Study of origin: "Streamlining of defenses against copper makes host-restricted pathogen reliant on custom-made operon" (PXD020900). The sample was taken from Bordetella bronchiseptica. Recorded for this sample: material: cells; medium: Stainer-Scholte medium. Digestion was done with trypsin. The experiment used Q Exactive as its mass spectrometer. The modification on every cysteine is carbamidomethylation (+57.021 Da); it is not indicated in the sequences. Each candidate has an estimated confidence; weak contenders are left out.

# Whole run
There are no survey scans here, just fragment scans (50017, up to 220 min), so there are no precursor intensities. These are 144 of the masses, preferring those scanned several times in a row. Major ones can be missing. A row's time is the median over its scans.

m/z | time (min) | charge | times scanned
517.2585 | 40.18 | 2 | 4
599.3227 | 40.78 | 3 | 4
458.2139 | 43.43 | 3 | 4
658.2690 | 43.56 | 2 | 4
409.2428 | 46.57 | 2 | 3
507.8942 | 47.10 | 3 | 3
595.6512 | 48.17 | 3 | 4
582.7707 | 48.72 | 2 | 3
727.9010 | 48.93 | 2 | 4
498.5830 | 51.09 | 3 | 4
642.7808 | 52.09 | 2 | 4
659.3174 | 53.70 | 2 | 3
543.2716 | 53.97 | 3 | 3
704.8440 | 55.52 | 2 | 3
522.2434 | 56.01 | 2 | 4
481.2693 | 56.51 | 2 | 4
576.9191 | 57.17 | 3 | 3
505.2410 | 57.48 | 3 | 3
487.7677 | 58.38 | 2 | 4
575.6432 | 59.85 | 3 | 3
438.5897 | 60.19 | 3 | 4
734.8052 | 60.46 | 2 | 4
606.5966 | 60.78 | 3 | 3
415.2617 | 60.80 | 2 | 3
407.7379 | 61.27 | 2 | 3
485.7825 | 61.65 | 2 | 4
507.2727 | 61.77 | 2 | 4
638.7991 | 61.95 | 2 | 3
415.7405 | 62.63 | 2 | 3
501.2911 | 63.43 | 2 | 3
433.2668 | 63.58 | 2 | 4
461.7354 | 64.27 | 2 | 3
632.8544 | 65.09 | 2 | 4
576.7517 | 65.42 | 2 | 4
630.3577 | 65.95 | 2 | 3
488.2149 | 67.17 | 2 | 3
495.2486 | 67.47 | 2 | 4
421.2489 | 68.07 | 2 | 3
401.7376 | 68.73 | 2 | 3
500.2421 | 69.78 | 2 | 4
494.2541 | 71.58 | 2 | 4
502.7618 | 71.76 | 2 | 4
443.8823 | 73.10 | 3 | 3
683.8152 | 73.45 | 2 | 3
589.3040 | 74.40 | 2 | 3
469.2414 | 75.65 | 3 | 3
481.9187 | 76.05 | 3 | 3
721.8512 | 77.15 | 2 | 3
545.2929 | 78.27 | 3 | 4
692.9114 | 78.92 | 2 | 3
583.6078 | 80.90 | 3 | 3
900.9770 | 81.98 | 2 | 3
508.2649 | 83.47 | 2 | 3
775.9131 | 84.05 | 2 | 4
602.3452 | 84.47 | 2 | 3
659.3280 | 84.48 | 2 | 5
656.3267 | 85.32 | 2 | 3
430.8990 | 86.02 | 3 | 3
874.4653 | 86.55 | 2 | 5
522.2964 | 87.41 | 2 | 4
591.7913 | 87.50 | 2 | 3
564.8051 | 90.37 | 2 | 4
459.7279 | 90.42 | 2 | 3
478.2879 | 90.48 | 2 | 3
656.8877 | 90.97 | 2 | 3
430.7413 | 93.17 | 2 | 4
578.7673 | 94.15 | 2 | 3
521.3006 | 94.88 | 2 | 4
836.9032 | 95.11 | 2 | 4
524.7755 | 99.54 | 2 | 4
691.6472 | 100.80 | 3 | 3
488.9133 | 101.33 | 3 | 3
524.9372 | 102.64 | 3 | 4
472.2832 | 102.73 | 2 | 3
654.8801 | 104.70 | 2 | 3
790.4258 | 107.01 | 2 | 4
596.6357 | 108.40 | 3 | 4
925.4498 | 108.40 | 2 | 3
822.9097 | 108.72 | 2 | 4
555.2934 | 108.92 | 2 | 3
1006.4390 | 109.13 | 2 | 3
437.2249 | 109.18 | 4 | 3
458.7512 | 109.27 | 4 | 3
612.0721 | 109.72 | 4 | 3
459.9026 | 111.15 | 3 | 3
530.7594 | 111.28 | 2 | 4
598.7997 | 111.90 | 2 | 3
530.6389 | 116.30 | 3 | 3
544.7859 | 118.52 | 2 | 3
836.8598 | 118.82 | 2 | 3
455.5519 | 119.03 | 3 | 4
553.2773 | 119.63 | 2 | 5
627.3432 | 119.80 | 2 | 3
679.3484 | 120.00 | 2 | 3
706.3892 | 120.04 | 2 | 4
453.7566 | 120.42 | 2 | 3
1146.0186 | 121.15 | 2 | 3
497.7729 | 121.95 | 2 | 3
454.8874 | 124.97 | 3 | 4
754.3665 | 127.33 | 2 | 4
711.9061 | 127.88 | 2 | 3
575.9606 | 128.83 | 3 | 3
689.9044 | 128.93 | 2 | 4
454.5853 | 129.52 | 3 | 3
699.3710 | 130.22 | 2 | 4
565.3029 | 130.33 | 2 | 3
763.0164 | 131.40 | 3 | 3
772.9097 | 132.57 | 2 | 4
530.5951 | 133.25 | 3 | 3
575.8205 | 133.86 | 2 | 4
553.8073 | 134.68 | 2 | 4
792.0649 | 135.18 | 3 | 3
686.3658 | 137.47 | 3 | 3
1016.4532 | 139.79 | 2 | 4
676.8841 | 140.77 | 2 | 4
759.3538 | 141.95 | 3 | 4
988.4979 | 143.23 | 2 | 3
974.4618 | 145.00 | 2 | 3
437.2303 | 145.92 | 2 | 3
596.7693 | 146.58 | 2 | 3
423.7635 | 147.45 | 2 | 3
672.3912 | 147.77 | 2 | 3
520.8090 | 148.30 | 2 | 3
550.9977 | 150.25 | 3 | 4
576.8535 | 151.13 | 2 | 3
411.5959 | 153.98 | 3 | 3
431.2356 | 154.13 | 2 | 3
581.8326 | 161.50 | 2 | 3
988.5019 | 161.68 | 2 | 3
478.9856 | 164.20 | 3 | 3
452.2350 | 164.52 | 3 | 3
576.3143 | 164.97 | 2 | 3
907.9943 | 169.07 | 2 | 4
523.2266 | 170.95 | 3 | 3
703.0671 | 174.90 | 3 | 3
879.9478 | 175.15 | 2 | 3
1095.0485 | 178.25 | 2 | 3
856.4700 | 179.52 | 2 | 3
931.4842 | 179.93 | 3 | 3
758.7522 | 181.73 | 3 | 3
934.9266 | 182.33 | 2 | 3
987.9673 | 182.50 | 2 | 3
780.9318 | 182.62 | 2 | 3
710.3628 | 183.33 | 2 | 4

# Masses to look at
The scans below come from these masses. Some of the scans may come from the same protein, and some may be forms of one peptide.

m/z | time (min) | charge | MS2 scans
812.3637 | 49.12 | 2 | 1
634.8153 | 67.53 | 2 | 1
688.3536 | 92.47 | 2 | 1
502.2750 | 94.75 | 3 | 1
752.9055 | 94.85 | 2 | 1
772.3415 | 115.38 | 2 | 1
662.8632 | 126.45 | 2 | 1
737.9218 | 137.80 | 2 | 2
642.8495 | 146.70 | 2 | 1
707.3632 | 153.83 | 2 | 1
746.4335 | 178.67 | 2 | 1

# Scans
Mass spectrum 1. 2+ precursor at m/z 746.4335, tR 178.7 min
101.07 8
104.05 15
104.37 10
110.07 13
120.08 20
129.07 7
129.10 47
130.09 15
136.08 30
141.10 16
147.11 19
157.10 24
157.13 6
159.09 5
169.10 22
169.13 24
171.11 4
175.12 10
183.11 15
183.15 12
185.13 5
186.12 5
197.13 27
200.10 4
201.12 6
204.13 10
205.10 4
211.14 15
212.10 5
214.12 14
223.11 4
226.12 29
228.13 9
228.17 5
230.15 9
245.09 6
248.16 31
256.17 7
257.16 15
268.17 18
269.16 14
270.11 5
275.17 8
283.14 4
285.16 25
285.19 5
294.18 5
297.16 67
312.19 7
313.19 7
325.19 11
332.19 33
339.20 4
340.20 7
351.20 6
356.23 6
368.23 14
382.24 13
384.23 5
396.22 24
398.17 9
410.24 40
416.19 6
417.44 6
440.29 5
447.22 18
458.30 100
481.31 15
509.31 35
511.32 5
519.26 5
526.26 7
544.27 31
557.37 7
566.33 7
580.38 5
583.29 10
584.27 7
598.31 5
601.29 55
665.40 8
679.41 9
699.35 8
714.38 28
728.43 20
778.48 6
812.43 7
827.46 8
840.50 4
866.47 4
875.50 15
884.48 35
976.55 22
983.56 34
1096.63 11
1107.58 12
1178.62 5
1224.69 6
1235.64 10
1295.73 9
Annotated peaks:
* 147.11 = y1 +K
* 204.13 = y2 +G
* 275.17 = y3 +A
* 332.19 = y4 +G
* 197.13 = b2 +VP
* 268.17 = b3 +A
* 325.19 = b4 +G
* 396.22 = b5 +A
* 509.31 = b6 +I
* 665.40 = b8 +VG
* 778.48 = b9 +I
* 129.10 = y1-H2O
* 130.09 = y1-NH3
* 186.12 = y2-H2O
* 257.16 = y3-H2O
* 526.26 = y6-NH3
* 583.29 = y7-NH3
* 866.47 = y10-NH3
* 169.13 = a2
* 368.23 = a5
* 481.31 = a6
Peptide call: VPAGAIVGIIGPNGAGK isolated at M+1
Chance of being right: 90%
From: Energy-dependent translational throttle protein EttA (ettA, A0ABR4RAQ5)
Likely interfering peptide: VGVGAMTFGNVPITK [z=2] - b2 157.10, y2 248.16, b3 256.17, b4 313.19, b5 384.23, y4 458.30, y5 557.37, y7 728.43, y8 875.50, y9 976.55, y10 1107.58, y11 1178.62, y12 1235.64

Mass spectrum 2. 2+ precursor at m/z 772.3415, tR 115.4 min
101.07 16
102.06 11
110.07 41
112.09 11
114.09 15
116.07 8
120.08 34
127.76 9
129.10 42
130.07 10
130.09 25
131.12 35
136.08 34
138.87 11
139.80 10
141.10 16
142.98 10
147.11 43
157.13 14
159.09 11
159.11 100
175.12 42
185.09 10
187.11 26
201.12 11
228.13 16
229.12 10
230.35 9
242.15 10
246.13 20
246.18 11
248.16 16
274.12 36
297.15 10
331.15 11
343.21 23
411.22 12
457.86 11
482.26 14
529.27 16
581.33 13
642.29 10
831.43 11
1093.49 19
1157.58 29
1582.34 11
Annotated peaks:
* 175.12 = y1 +R
* 343.21 = y3 +PA
* 529.27 = y5 +GE
* 274.12 = b2 +LC
* 246.13 = a2
* 102.06 = imm(E)
* 112.09 = imm(R-NH3)
* 136.08 = imm(Y)
Peptide call: LCLGCM(+15.99)TYGEPAR
Chance of being right: 45%
From: Oxidoreductase, aldo/keto reductase family protein (L490_2923, A0ABR4RB61), if the peptide is right

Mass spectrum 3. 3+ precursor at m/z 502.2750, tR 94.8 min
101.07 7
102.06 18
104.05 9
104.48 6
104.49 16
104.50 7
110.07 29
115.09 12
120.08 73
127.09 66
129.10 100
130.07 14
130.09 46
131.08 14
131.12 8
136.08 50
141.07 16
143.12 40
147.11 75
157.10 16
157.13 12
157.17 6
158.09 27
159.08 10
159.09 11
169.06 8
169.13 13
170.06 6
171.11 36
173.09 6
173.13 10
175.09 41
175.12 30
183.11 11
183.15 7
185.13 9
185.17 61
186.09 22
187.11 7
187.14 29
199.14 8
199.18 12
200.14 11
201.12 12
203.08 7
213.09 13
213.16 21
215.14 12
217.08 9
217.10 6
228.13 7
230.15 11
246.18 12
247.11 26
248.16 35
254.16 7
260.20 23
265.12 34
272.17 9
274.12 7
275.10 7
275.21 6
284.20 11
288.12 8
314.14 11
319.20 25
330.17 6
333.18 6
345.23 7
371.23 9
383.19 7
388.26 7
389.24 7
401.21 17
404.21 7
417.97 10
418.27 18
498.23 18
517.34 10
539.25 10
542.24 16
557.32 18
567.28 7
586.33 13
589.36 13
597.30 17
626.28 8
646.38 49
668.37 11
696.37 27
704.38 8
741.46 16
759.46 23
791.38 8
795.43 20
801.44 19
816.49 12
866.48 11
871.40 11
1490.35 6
Annotated peaks:
* 147.11 = y1 +K
* 248.16 = y2 +T
* 319.20 = y3 +A
* 418.27 = y4 +V
* 517.34 = y5 +V
* 557.32 = y10^2+
* 129.10 = y1-H2O
* 130.09 = y1-NH3
* 230.15 = y2-H2O
* 201.12 = y4-NH3^2+
* 275.10 = b2-H2O
* 871.40 = b7-H2O
* 102.06 = a1
* 265.12 = a2
* 371.23 = internal VVAT
* 498.23 = internal PRDE
* 597.30 = internal PRDEV
* 696.37 = internal PRDEVV
* 136.08 = imm(Y)
Peptide call: EYVPRDEVVVATK
Chance of being right: 90%
From: Oxidoreductase, aldo/keto reductase family protein (L490_2923, A0ABR4RB61)

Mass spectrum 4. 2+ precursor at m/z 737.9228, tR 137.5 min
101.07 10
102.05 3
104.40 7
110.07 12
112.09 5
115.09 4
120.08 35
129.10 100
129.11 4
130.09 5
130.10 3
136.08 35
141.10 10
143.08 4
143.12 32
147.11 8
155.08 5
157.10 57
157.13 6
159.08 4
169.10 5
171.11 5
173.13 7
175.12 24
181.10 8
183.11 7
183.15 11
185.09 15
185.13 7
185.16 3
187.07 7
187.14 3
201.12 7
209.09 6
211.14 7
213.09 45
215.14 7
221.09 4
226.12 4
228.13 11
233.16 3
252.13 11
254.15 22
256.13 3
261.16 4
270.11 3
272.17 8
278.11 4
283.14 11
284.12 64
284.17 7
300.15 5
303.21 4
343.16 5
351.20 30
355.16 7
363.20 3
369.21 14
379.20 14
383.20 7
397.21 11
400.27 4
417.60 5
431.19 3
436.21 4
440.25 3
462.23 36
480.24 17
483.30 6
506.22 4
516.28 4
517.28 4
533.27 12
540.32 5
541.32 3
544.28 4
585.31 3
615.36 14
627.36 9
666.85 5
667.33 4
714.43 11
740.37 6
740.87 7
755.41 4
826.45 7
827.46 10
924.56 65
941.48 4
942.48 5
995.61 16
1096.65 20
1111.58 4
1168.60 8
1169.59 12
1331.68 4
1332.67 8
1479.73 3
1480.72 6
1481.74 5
Annotated peaks:
* 175.12 = y1 +R
* 400.27 = y3 +KP
* 615.36 = y6 +GAS
* 714.43 = y7 +V
* 924.56 = y9 +PI
* 995.61 = y10 +A
* 1096.65 = y11 +T
* 209.09 = b2 +(-17.03)-QP
* 379.20 = b4 +AV
* 480.24 = b5 +T
* 540.32 = y5-H2O
* 462.23 = b5-H2O
* 533.27 = b6-H2O
* 181.10 = a2
* 252.13 = a3
* 351.20 = a4
* 228.13 = internal VGA
* 369.21 = internal PAVT
* 440.25 = internal PAVTA
* 101.07 = imm(Q)
* 112.09 = imm(R-NH3)
* 129.11 = imm(R)
Peptide call: (-17.03)-QPAVTAPIVGASKPR
Chance of being right: 99%
From: Oxidoreductase, aldo/keto reductase family protein (L490_2923, A0ABR4RB61)

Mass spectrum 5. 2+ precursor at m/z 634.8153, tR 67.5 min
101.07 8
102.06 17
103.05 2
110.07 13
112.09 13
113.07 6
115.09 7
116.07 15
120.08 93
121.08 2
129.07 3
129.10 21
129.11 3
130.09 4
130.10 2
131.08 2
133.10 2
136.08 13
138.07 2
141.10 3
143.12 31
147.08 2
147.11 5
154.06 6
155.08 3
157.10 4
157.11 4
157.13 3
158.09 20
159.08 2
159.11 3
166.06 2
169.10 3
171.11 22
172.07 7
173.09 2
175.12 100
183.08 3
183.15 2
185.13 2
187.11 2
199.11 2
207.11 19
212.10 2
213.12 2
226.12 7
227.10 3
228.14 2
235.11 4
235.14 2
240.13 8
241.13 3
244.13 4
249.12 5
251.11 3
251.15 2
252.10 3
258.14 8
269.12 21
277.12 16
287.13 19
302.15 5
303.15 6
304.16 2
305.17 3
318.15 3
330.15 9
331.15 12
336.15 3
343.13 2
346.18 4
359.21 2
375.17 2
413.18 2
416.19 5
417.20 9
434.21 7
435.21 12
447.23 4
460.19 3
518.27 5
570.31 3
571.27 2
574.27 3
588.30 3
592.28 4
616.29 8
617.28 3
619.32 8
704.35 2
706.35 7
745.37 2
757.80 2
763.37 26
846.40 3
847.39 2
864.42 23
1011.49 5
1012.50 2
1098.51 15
Annotated peaks:
* 175.12 = y1 +R
* 346.18 = y3 +GN
* 447.23 = y4 +T
* 518.27 = y5 +A
* 619.32 = y6 +T
* 706.35 = y7 +S
* 763.37 = y8 +G
* 864.42 = y9 +T
* 1011.49 = y10 +F
* 1098.51 = y11 +S
* 171.11 = b2 +AV
* 258.14 = b3 +S
* 157.11 = y1-H2O
* 158.09 = y1-NH3
* 846.40 = y9-H2O
* 847.39 = y9-NH3
* 240.13 = b3-H2O
* 143.12 = a2
* 131.08 = internal TG-CO
* 155.08 = internal TA-H2O
* 159.08 = internal TG
* 159.11 = internal VS-CO
* 169.10 = internal VS-H2O
* 172.07 = internal GN
* 173.09 = internal TA
* 187.11 = internal VS
* 207.11 = internal SF-CO
* 235.11 = internal SF
* 249.12 = internal FT
* 318.15 = internal SFT-H2O
* 336.15 = internal SFT
* 112.09 = imm(R-NH3)
* 120.08 = imm(F)
* 129.11 = imm(R)
Peptide call: AVSFTGSTATGNR
Chance of being right: 99%
From: 5-carboxymethyl-2-hydroxymuconate semialdehyde dehydrogenase (hpaE, A0ABR4R8E7)

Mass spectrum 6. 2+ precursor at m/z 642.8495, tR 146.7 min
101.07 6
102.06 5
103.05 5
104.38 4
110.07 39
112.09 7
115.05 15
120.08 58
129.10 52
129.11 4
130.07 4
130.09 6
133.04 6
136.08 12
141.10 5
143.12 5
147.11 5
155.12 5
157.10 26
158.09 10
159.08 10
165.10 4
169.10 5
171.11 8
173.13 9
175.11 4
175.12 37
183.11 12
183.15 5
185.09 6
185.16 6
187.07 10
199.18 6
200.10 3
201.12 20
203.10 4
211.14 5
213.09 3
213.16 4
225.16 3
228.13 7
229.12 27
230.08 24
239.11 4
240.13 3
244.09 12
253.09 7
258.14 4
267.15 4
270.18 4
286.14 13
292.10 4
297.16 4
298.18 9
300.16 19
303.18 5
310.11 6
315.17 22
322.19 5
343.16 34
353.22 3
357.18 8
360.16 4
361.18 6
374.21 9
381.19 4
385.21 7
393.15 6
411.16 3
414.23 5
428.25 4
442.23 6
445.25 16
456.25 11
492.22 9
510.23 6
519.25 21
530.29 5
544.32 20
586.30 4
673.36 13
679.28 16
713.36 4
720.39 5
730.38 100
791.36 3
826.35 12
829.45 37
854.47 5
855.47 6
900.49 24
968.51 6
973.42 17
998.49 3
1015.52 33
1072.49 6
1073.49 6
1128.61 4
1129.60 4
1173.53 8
Annotated peaks:
* 175.12 = y1 +R
* 303.18 = y2 +Q
* 374.21 = y3 +A
* 445.25 = y4 +A
* 544.32 = y5 +V
* 673.36 = y6 +E
* 730.38 = y7 +G
* 829.45 = y8 +V
* 900.49 = y9 +A
* 1015.52 = y10 +D
* 1128.61 = y11 +I
* 157.10 = b2 +GV
* 270.18 = b3 +I
* 385.21 = b4 +D
* 456.25 = b5 +A
* 158.09 = y1-NH3
* 713.36 = y7-NH3
* 357.18 = y7-NH3^2+
* 442.23 = y9-NH3^2+
* 998.49 = y10-NH3
* 129.10 = a2
* 428.25 = a5
* 228.13 = internal AVG
* 286.14 = internal DAV
* 300.16 = internal IDA
* 101.07 = imm(Q)
* 102.06 = imm(E)
* 112.09 = imm(R-NH3)
* 129.11 = imm(R)
* 1129.60 = y11 iso1
Peptide call: GVIDAVGEVAAQR
Chance of being right: 99%
From: Oxidoreductase, aldo/keto reductase family protein (L490_2923, A0ABR4RB61)
Likely interfering peptide: GGDIVGDHTVFFCGTGER [z=3] - b2 115.05, b3 230.08, b4 343.16, y3 361.18, y5 519.25, y6 679.28, y7 826.35, y8 973.42, y9 1072.49, y10 1173.53

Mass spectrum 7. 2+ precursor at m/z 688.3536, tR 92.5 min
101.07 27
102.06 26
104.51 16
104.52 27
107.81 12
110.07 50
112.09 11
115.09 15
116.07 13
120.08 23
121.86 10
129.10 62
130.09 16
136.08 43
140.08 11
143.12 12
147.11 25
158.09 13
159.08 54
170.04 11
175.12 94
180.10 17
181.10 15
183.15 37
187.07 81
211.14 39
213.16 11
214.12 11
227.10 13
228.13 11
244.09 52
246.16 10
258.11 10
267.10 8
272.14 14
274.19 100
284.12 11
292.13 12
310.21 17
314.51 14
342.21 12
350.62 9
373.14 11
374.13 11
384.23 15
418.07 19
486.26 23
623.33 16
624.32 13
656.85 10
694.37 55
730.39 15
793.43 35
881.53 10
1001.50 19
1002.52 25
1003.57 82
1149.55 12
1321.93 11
Annotated peaks:
* 175.12 = y1 +R
* 274.19 = y2 +V
* 486.26 = y4 +PD
* 623.33 = y5 +H
* 694.37 = y6 +A
* 793.43 = y7 +V
* 1003.57 = y9 +PL
* 187.07 = b2 +DA
* 244.09 = b3 +G
* 373.14 = b4 +E
* 158.09 = y1-NH3
* 159.08 = a2
* 183.15 = internal PL-CO
* 211.14 = internal PL
* 213.16 = internal LV
* 227.10 = internal EP
* 258.11 = internal AGE
* 284.12 = internal GEP
* 310.21 = internal PLV
* 102.06 = imm(E)
* 110.07 = imm(H)
* 112.09 = imm(R-NH3)
Peptide call: DAGEPLVAHPDVR
Chance of being right: 99%
From: 5-carboxymethyl-2-hydroxymuconate semialdehyde dehydrogenase (hpaE, A0ABR4R8E7)

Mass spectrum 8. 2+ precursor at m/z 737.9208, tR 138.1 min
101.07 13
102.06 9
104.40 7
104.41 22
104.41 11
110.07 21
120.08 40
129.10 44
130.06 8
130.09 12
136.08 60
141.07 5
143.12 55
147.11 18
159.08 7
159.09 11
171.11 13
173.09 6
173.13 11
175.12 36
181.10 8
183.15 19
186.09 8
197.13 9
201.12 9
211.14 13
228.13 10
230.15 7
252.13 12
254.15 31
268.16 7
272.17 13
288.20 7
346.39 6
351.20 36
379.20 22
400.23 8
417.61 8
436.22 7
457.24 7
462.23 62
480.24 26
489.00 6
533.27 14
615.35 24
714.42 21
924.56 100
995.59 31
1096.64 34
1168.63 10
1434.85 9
Same precursor as scan 4. Shared peaks include that scan's b4, b5, y1, y6, y7, y9, y10 and y11.
Annotated peaks:
* 175.12 = y1 +R
* 615.35 = y6
* 714.42 = y7 +V
* 924.56 = y9 +PI
* 995.59 = y10 +A
* 1096.64 = y11 +T
* 379.20 = b4
* 480.24 = b5 +T
* 462.23 = b5-H2O
* 533.27 = b6-H2O
* 181.10 = a2
* 252.13 = a3
* 351.20 = a4
* 228.13 = internal VGA
* 268.16 = internal PAV
* 101.07 = imm(Q)
Peptide call: (-17.03)-QPAVTAPIVGASKPR
Chance of being right: 90%
From: Oxidoreductase, aldo/keto reductase family protein (L490_2923, A0ABR4RB61)

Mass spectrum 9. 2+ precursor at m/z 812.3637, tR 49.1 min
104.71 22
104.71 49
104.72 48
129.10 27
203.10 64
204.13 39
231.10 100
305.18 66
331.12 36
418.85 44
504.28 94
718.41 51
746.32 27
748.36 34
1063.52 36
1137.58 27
Annotated peaks:
* 204.13 = y2 +GK
* 305.18 = y3 +T
* 504.28 = y5 +AQ
* 718.41 = y7 +TI
* 1063.52 = y10 +CGQ
* 231.10 = b2 +TE
* 129.10 = y1-H2O
* 203.10 = a2
* 331.12 = internal TND
Peptide call: TETNDCGQTIAQTGK
Chance of being right: 90%
From: 5-carboxymethyl-2-hydroxymuconate semialdehyde dehydrogenase (hpaE, A0ABR4R8E7)

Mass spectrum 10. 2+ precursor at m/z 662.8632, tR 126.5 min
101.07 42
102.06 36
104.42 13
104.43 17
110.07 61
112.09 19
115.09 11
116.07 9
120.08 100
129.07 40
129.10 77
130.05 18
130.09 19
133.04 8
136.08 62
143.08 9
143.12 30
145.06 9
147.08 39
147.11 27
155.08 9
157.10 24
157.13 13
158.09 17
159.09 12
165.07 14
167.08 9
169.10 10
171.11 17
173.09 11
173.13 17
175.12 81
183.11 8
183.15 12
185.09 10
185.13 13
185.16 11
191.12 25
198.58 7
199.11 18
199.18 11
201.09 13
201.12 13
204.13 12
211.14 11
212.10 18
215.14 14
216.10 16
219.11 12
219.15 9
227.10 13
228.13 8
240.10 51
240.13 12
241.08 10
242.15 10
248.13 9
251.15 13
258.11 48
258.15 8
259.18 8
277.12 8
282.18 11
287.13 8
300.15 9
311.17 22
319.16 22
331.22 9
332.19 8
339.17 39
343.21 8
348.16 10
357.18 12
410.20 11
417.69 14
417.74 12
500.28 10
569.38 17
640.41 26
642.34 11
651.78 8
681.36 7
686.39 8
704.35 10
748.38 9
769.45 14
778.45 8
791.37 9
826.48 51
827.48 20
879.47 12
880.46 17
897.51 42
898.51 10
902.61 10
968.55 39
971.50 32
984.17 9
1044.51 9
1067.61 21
Annotated peaks:
* 175.12 = y1 +R
* 569.38 = y5
* 640.41 = y6 +A
* 769.45 = y7 +E
* 826.48 = y8 +G
* 897.51 = y9 +A
* 968.55 = y10 +A
* 1067.61 = y11 +V
* 258.11 = b2 +EQ
* 357.18 = b3 +V
* 158.09 = y1-NH3
* 240.10 = b2-H2O
* 241.08 = b2-NH3
* 339.17 = b3-H2O
* 410.20 = b4-H2O
* 102.06 = a1
* 242.15 = internal VAA
* 282.18 = internal APL
* 101.07 = imm(Q)
* 112.09 = imm(R-NH3)
Peptide call: EQVAAGEAPLALR
Chance of being right: 99%
From: Transporter, small conductance mechanosensitive ion channel MscS family protein (L490_2307, A0ABR4RFK4)

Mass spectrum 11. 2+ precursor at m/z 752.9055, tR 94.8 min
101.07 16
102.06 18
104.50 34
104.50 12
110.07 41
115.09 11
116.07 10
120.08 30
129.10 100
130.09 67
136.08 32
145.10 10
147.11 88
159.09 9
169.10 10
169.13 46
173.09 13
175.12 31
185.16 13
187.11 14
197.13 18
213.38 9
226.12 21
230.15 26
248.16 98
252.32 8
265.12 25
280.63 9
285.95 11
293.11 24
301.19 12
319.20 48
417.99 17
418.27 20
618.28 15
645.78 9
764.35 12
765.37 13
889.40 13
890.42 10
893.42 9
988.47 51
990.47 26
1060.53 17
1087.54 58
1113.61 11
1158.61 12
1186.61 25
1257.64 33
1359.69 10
Same neutral mass as scan 3, at another charge and at about the same time. Recurring here: that scan's y1, y2, y3 and y4.
Annotated peaks:
* 147.11 = y1 +K
* 248.16 = y2 +T
* 319.20 = y3 +A
* 418.27 = y4 +V
* 1113.61 = y10
* 293.11 = b2 +EY
* 889.40 = b7
* 988.47 = b8 +V
* 1087.54 = b9 +V
* 1186.61 = b10 +V
* 1257.64 = b11 +A
* 129.10 = y1-H2O
* 130.09 = y1-NH3
* 230.15 = y2-H2O
* 301.19 = y3-H2O
* 102.06 = a1
* 265.12 = a2
* 1158.61 = a10
* 145.10 = internal AT-CO
* 169.13 = internal VP-CO
* 173.09 = internal AT
* 197.13 = internal VP
* 136.08 = imm(Y)
Peptide call: EYVPRDEVVVATK
Chance of being right: 99%
From: Oxidoreductase, aldo/keto reductase family protein (L490_2923, A0ABR4RB61)

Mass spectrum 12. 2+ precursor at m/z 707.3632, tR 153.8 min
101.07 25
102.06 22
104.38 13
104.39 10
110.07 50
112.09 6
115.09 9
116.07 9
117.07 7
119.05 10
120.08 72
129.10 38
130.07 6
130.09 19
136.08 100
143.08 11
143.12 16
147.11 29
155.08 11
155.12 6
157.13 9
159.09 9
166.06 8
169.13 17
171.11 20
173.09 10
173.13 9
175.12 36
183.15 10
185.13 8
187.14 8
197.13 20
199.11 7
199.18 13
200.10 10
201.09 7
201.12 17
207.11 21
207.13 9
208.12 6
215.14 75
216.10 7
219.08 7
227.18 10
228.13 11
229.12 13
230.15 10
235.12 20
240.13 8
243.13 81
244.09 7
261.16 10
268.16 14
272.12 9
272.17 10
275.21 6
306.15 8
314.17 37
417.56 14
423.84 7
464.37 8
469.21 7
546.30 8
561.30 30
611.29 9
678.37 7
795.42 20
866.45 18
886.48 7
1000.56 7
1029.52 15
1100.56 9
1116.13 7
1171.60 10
Annotated peaks:
* 561.30 = y6
* 795.42 = y8 +PH
* 866.45 = y9 +A
* 1029.52 = y10 +Y
* 1100.56 = y11 +A
* 1171.60 = y12 +A
* 243.13 = b2 +LE
* 314.17 = b3 +A
* 215.14 = a2
* 115.09 = internal AA-CO
* 143.08 = internal AA
* 143.12 = internal VA-CO
* 169.13 = internal PV-CO
* 171.11 = internal VA
* 173.09 = internal EA-CO
* 197.13 = internal PV
* 201.09 = internal EA
* 228.13 = internal VAG
* 235.12 = internal PH
* 268.16 = internal PVA
* 272.12 = internal EAA
* 102.06 = imm(E)
* 110.07 = imm(H)
* 120.08 = imm(F)
* 136.08 = imm(Y)
Peptide call: LEAAYAPHPVAGFA
Chance of being right: 90%
From: Oxidoreductase, aldo/keto reductase family protein (L490_2923, A0ABR4RB61)

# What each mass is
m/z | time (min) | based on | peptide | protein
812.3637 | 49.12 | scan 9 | TETNDCGQTIAQTGK | hpaE
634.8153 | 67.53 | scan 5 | AVSFTGSTATGNR | hpaE
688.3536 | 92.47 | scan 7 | DAGEPLVAHPDVR | hpaE
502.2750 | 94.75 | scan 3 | EYVPRDEVVVATK | Oxidoreductase, aldo/keto reductase family protein (A0ABR4RB61)
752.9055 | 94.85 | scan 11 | EYVPRDEVVVATK | Oxidoreductase, aldo/keto reductase family protein (A0ABR4RB61)
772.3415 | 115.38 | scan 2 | LCLGCM(+15.99)TYGEPAR (only a guess) | Oxidoreductase, aldo/keto reductase family protein (A0ABR4RB61), if the peptide is right
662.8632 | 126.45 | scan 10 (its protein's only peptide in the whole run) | EQVAAGEAPLALR | Transporter, small conductance mechanosensitive ion channel MscS family protein (A0ABR4RFK4) (rests on one peptide)
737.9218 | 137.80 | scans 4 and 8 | (-17.03)-QPAVTAPIVGASKPR | Oxidoreductase, aldo/keto reductase family protein (A0ABR4RB61)
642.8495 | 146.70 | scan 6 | GVIDAVGEVAAQR | Oxidoreductase, aldo/keto reductase family protein (A0ABR4RB61)
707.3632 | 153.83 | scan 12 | LEAAYAPHPVAGFA | Oxidoreductase, aldo/keto reductase family protein (A0ABR4RB61)
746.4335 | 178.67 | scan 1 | VPAGAIVGIIGPNGAGK isolated at M+1 | ettA

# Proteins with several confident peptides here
- Scans 3, 4, 6, 8, 11 and 12: 4 peptides of Oxidoreductase, aldo/keto reductase family protein (L490_2923, A0ABR4RB61). These scans cover residues 76-88, 251-263, 278-292 and 313-326 of its 326 residues. Scan 2 may belong here too.
- Scans 5, 7 and 9: 3 peptides of 5-carboxymethyl-2-hydroxymuconate semialdehyde dehydrogenase (hpaE, A0ABR4R8E7). These scans cover residues 83-97 and 204-229 of its 489 residues.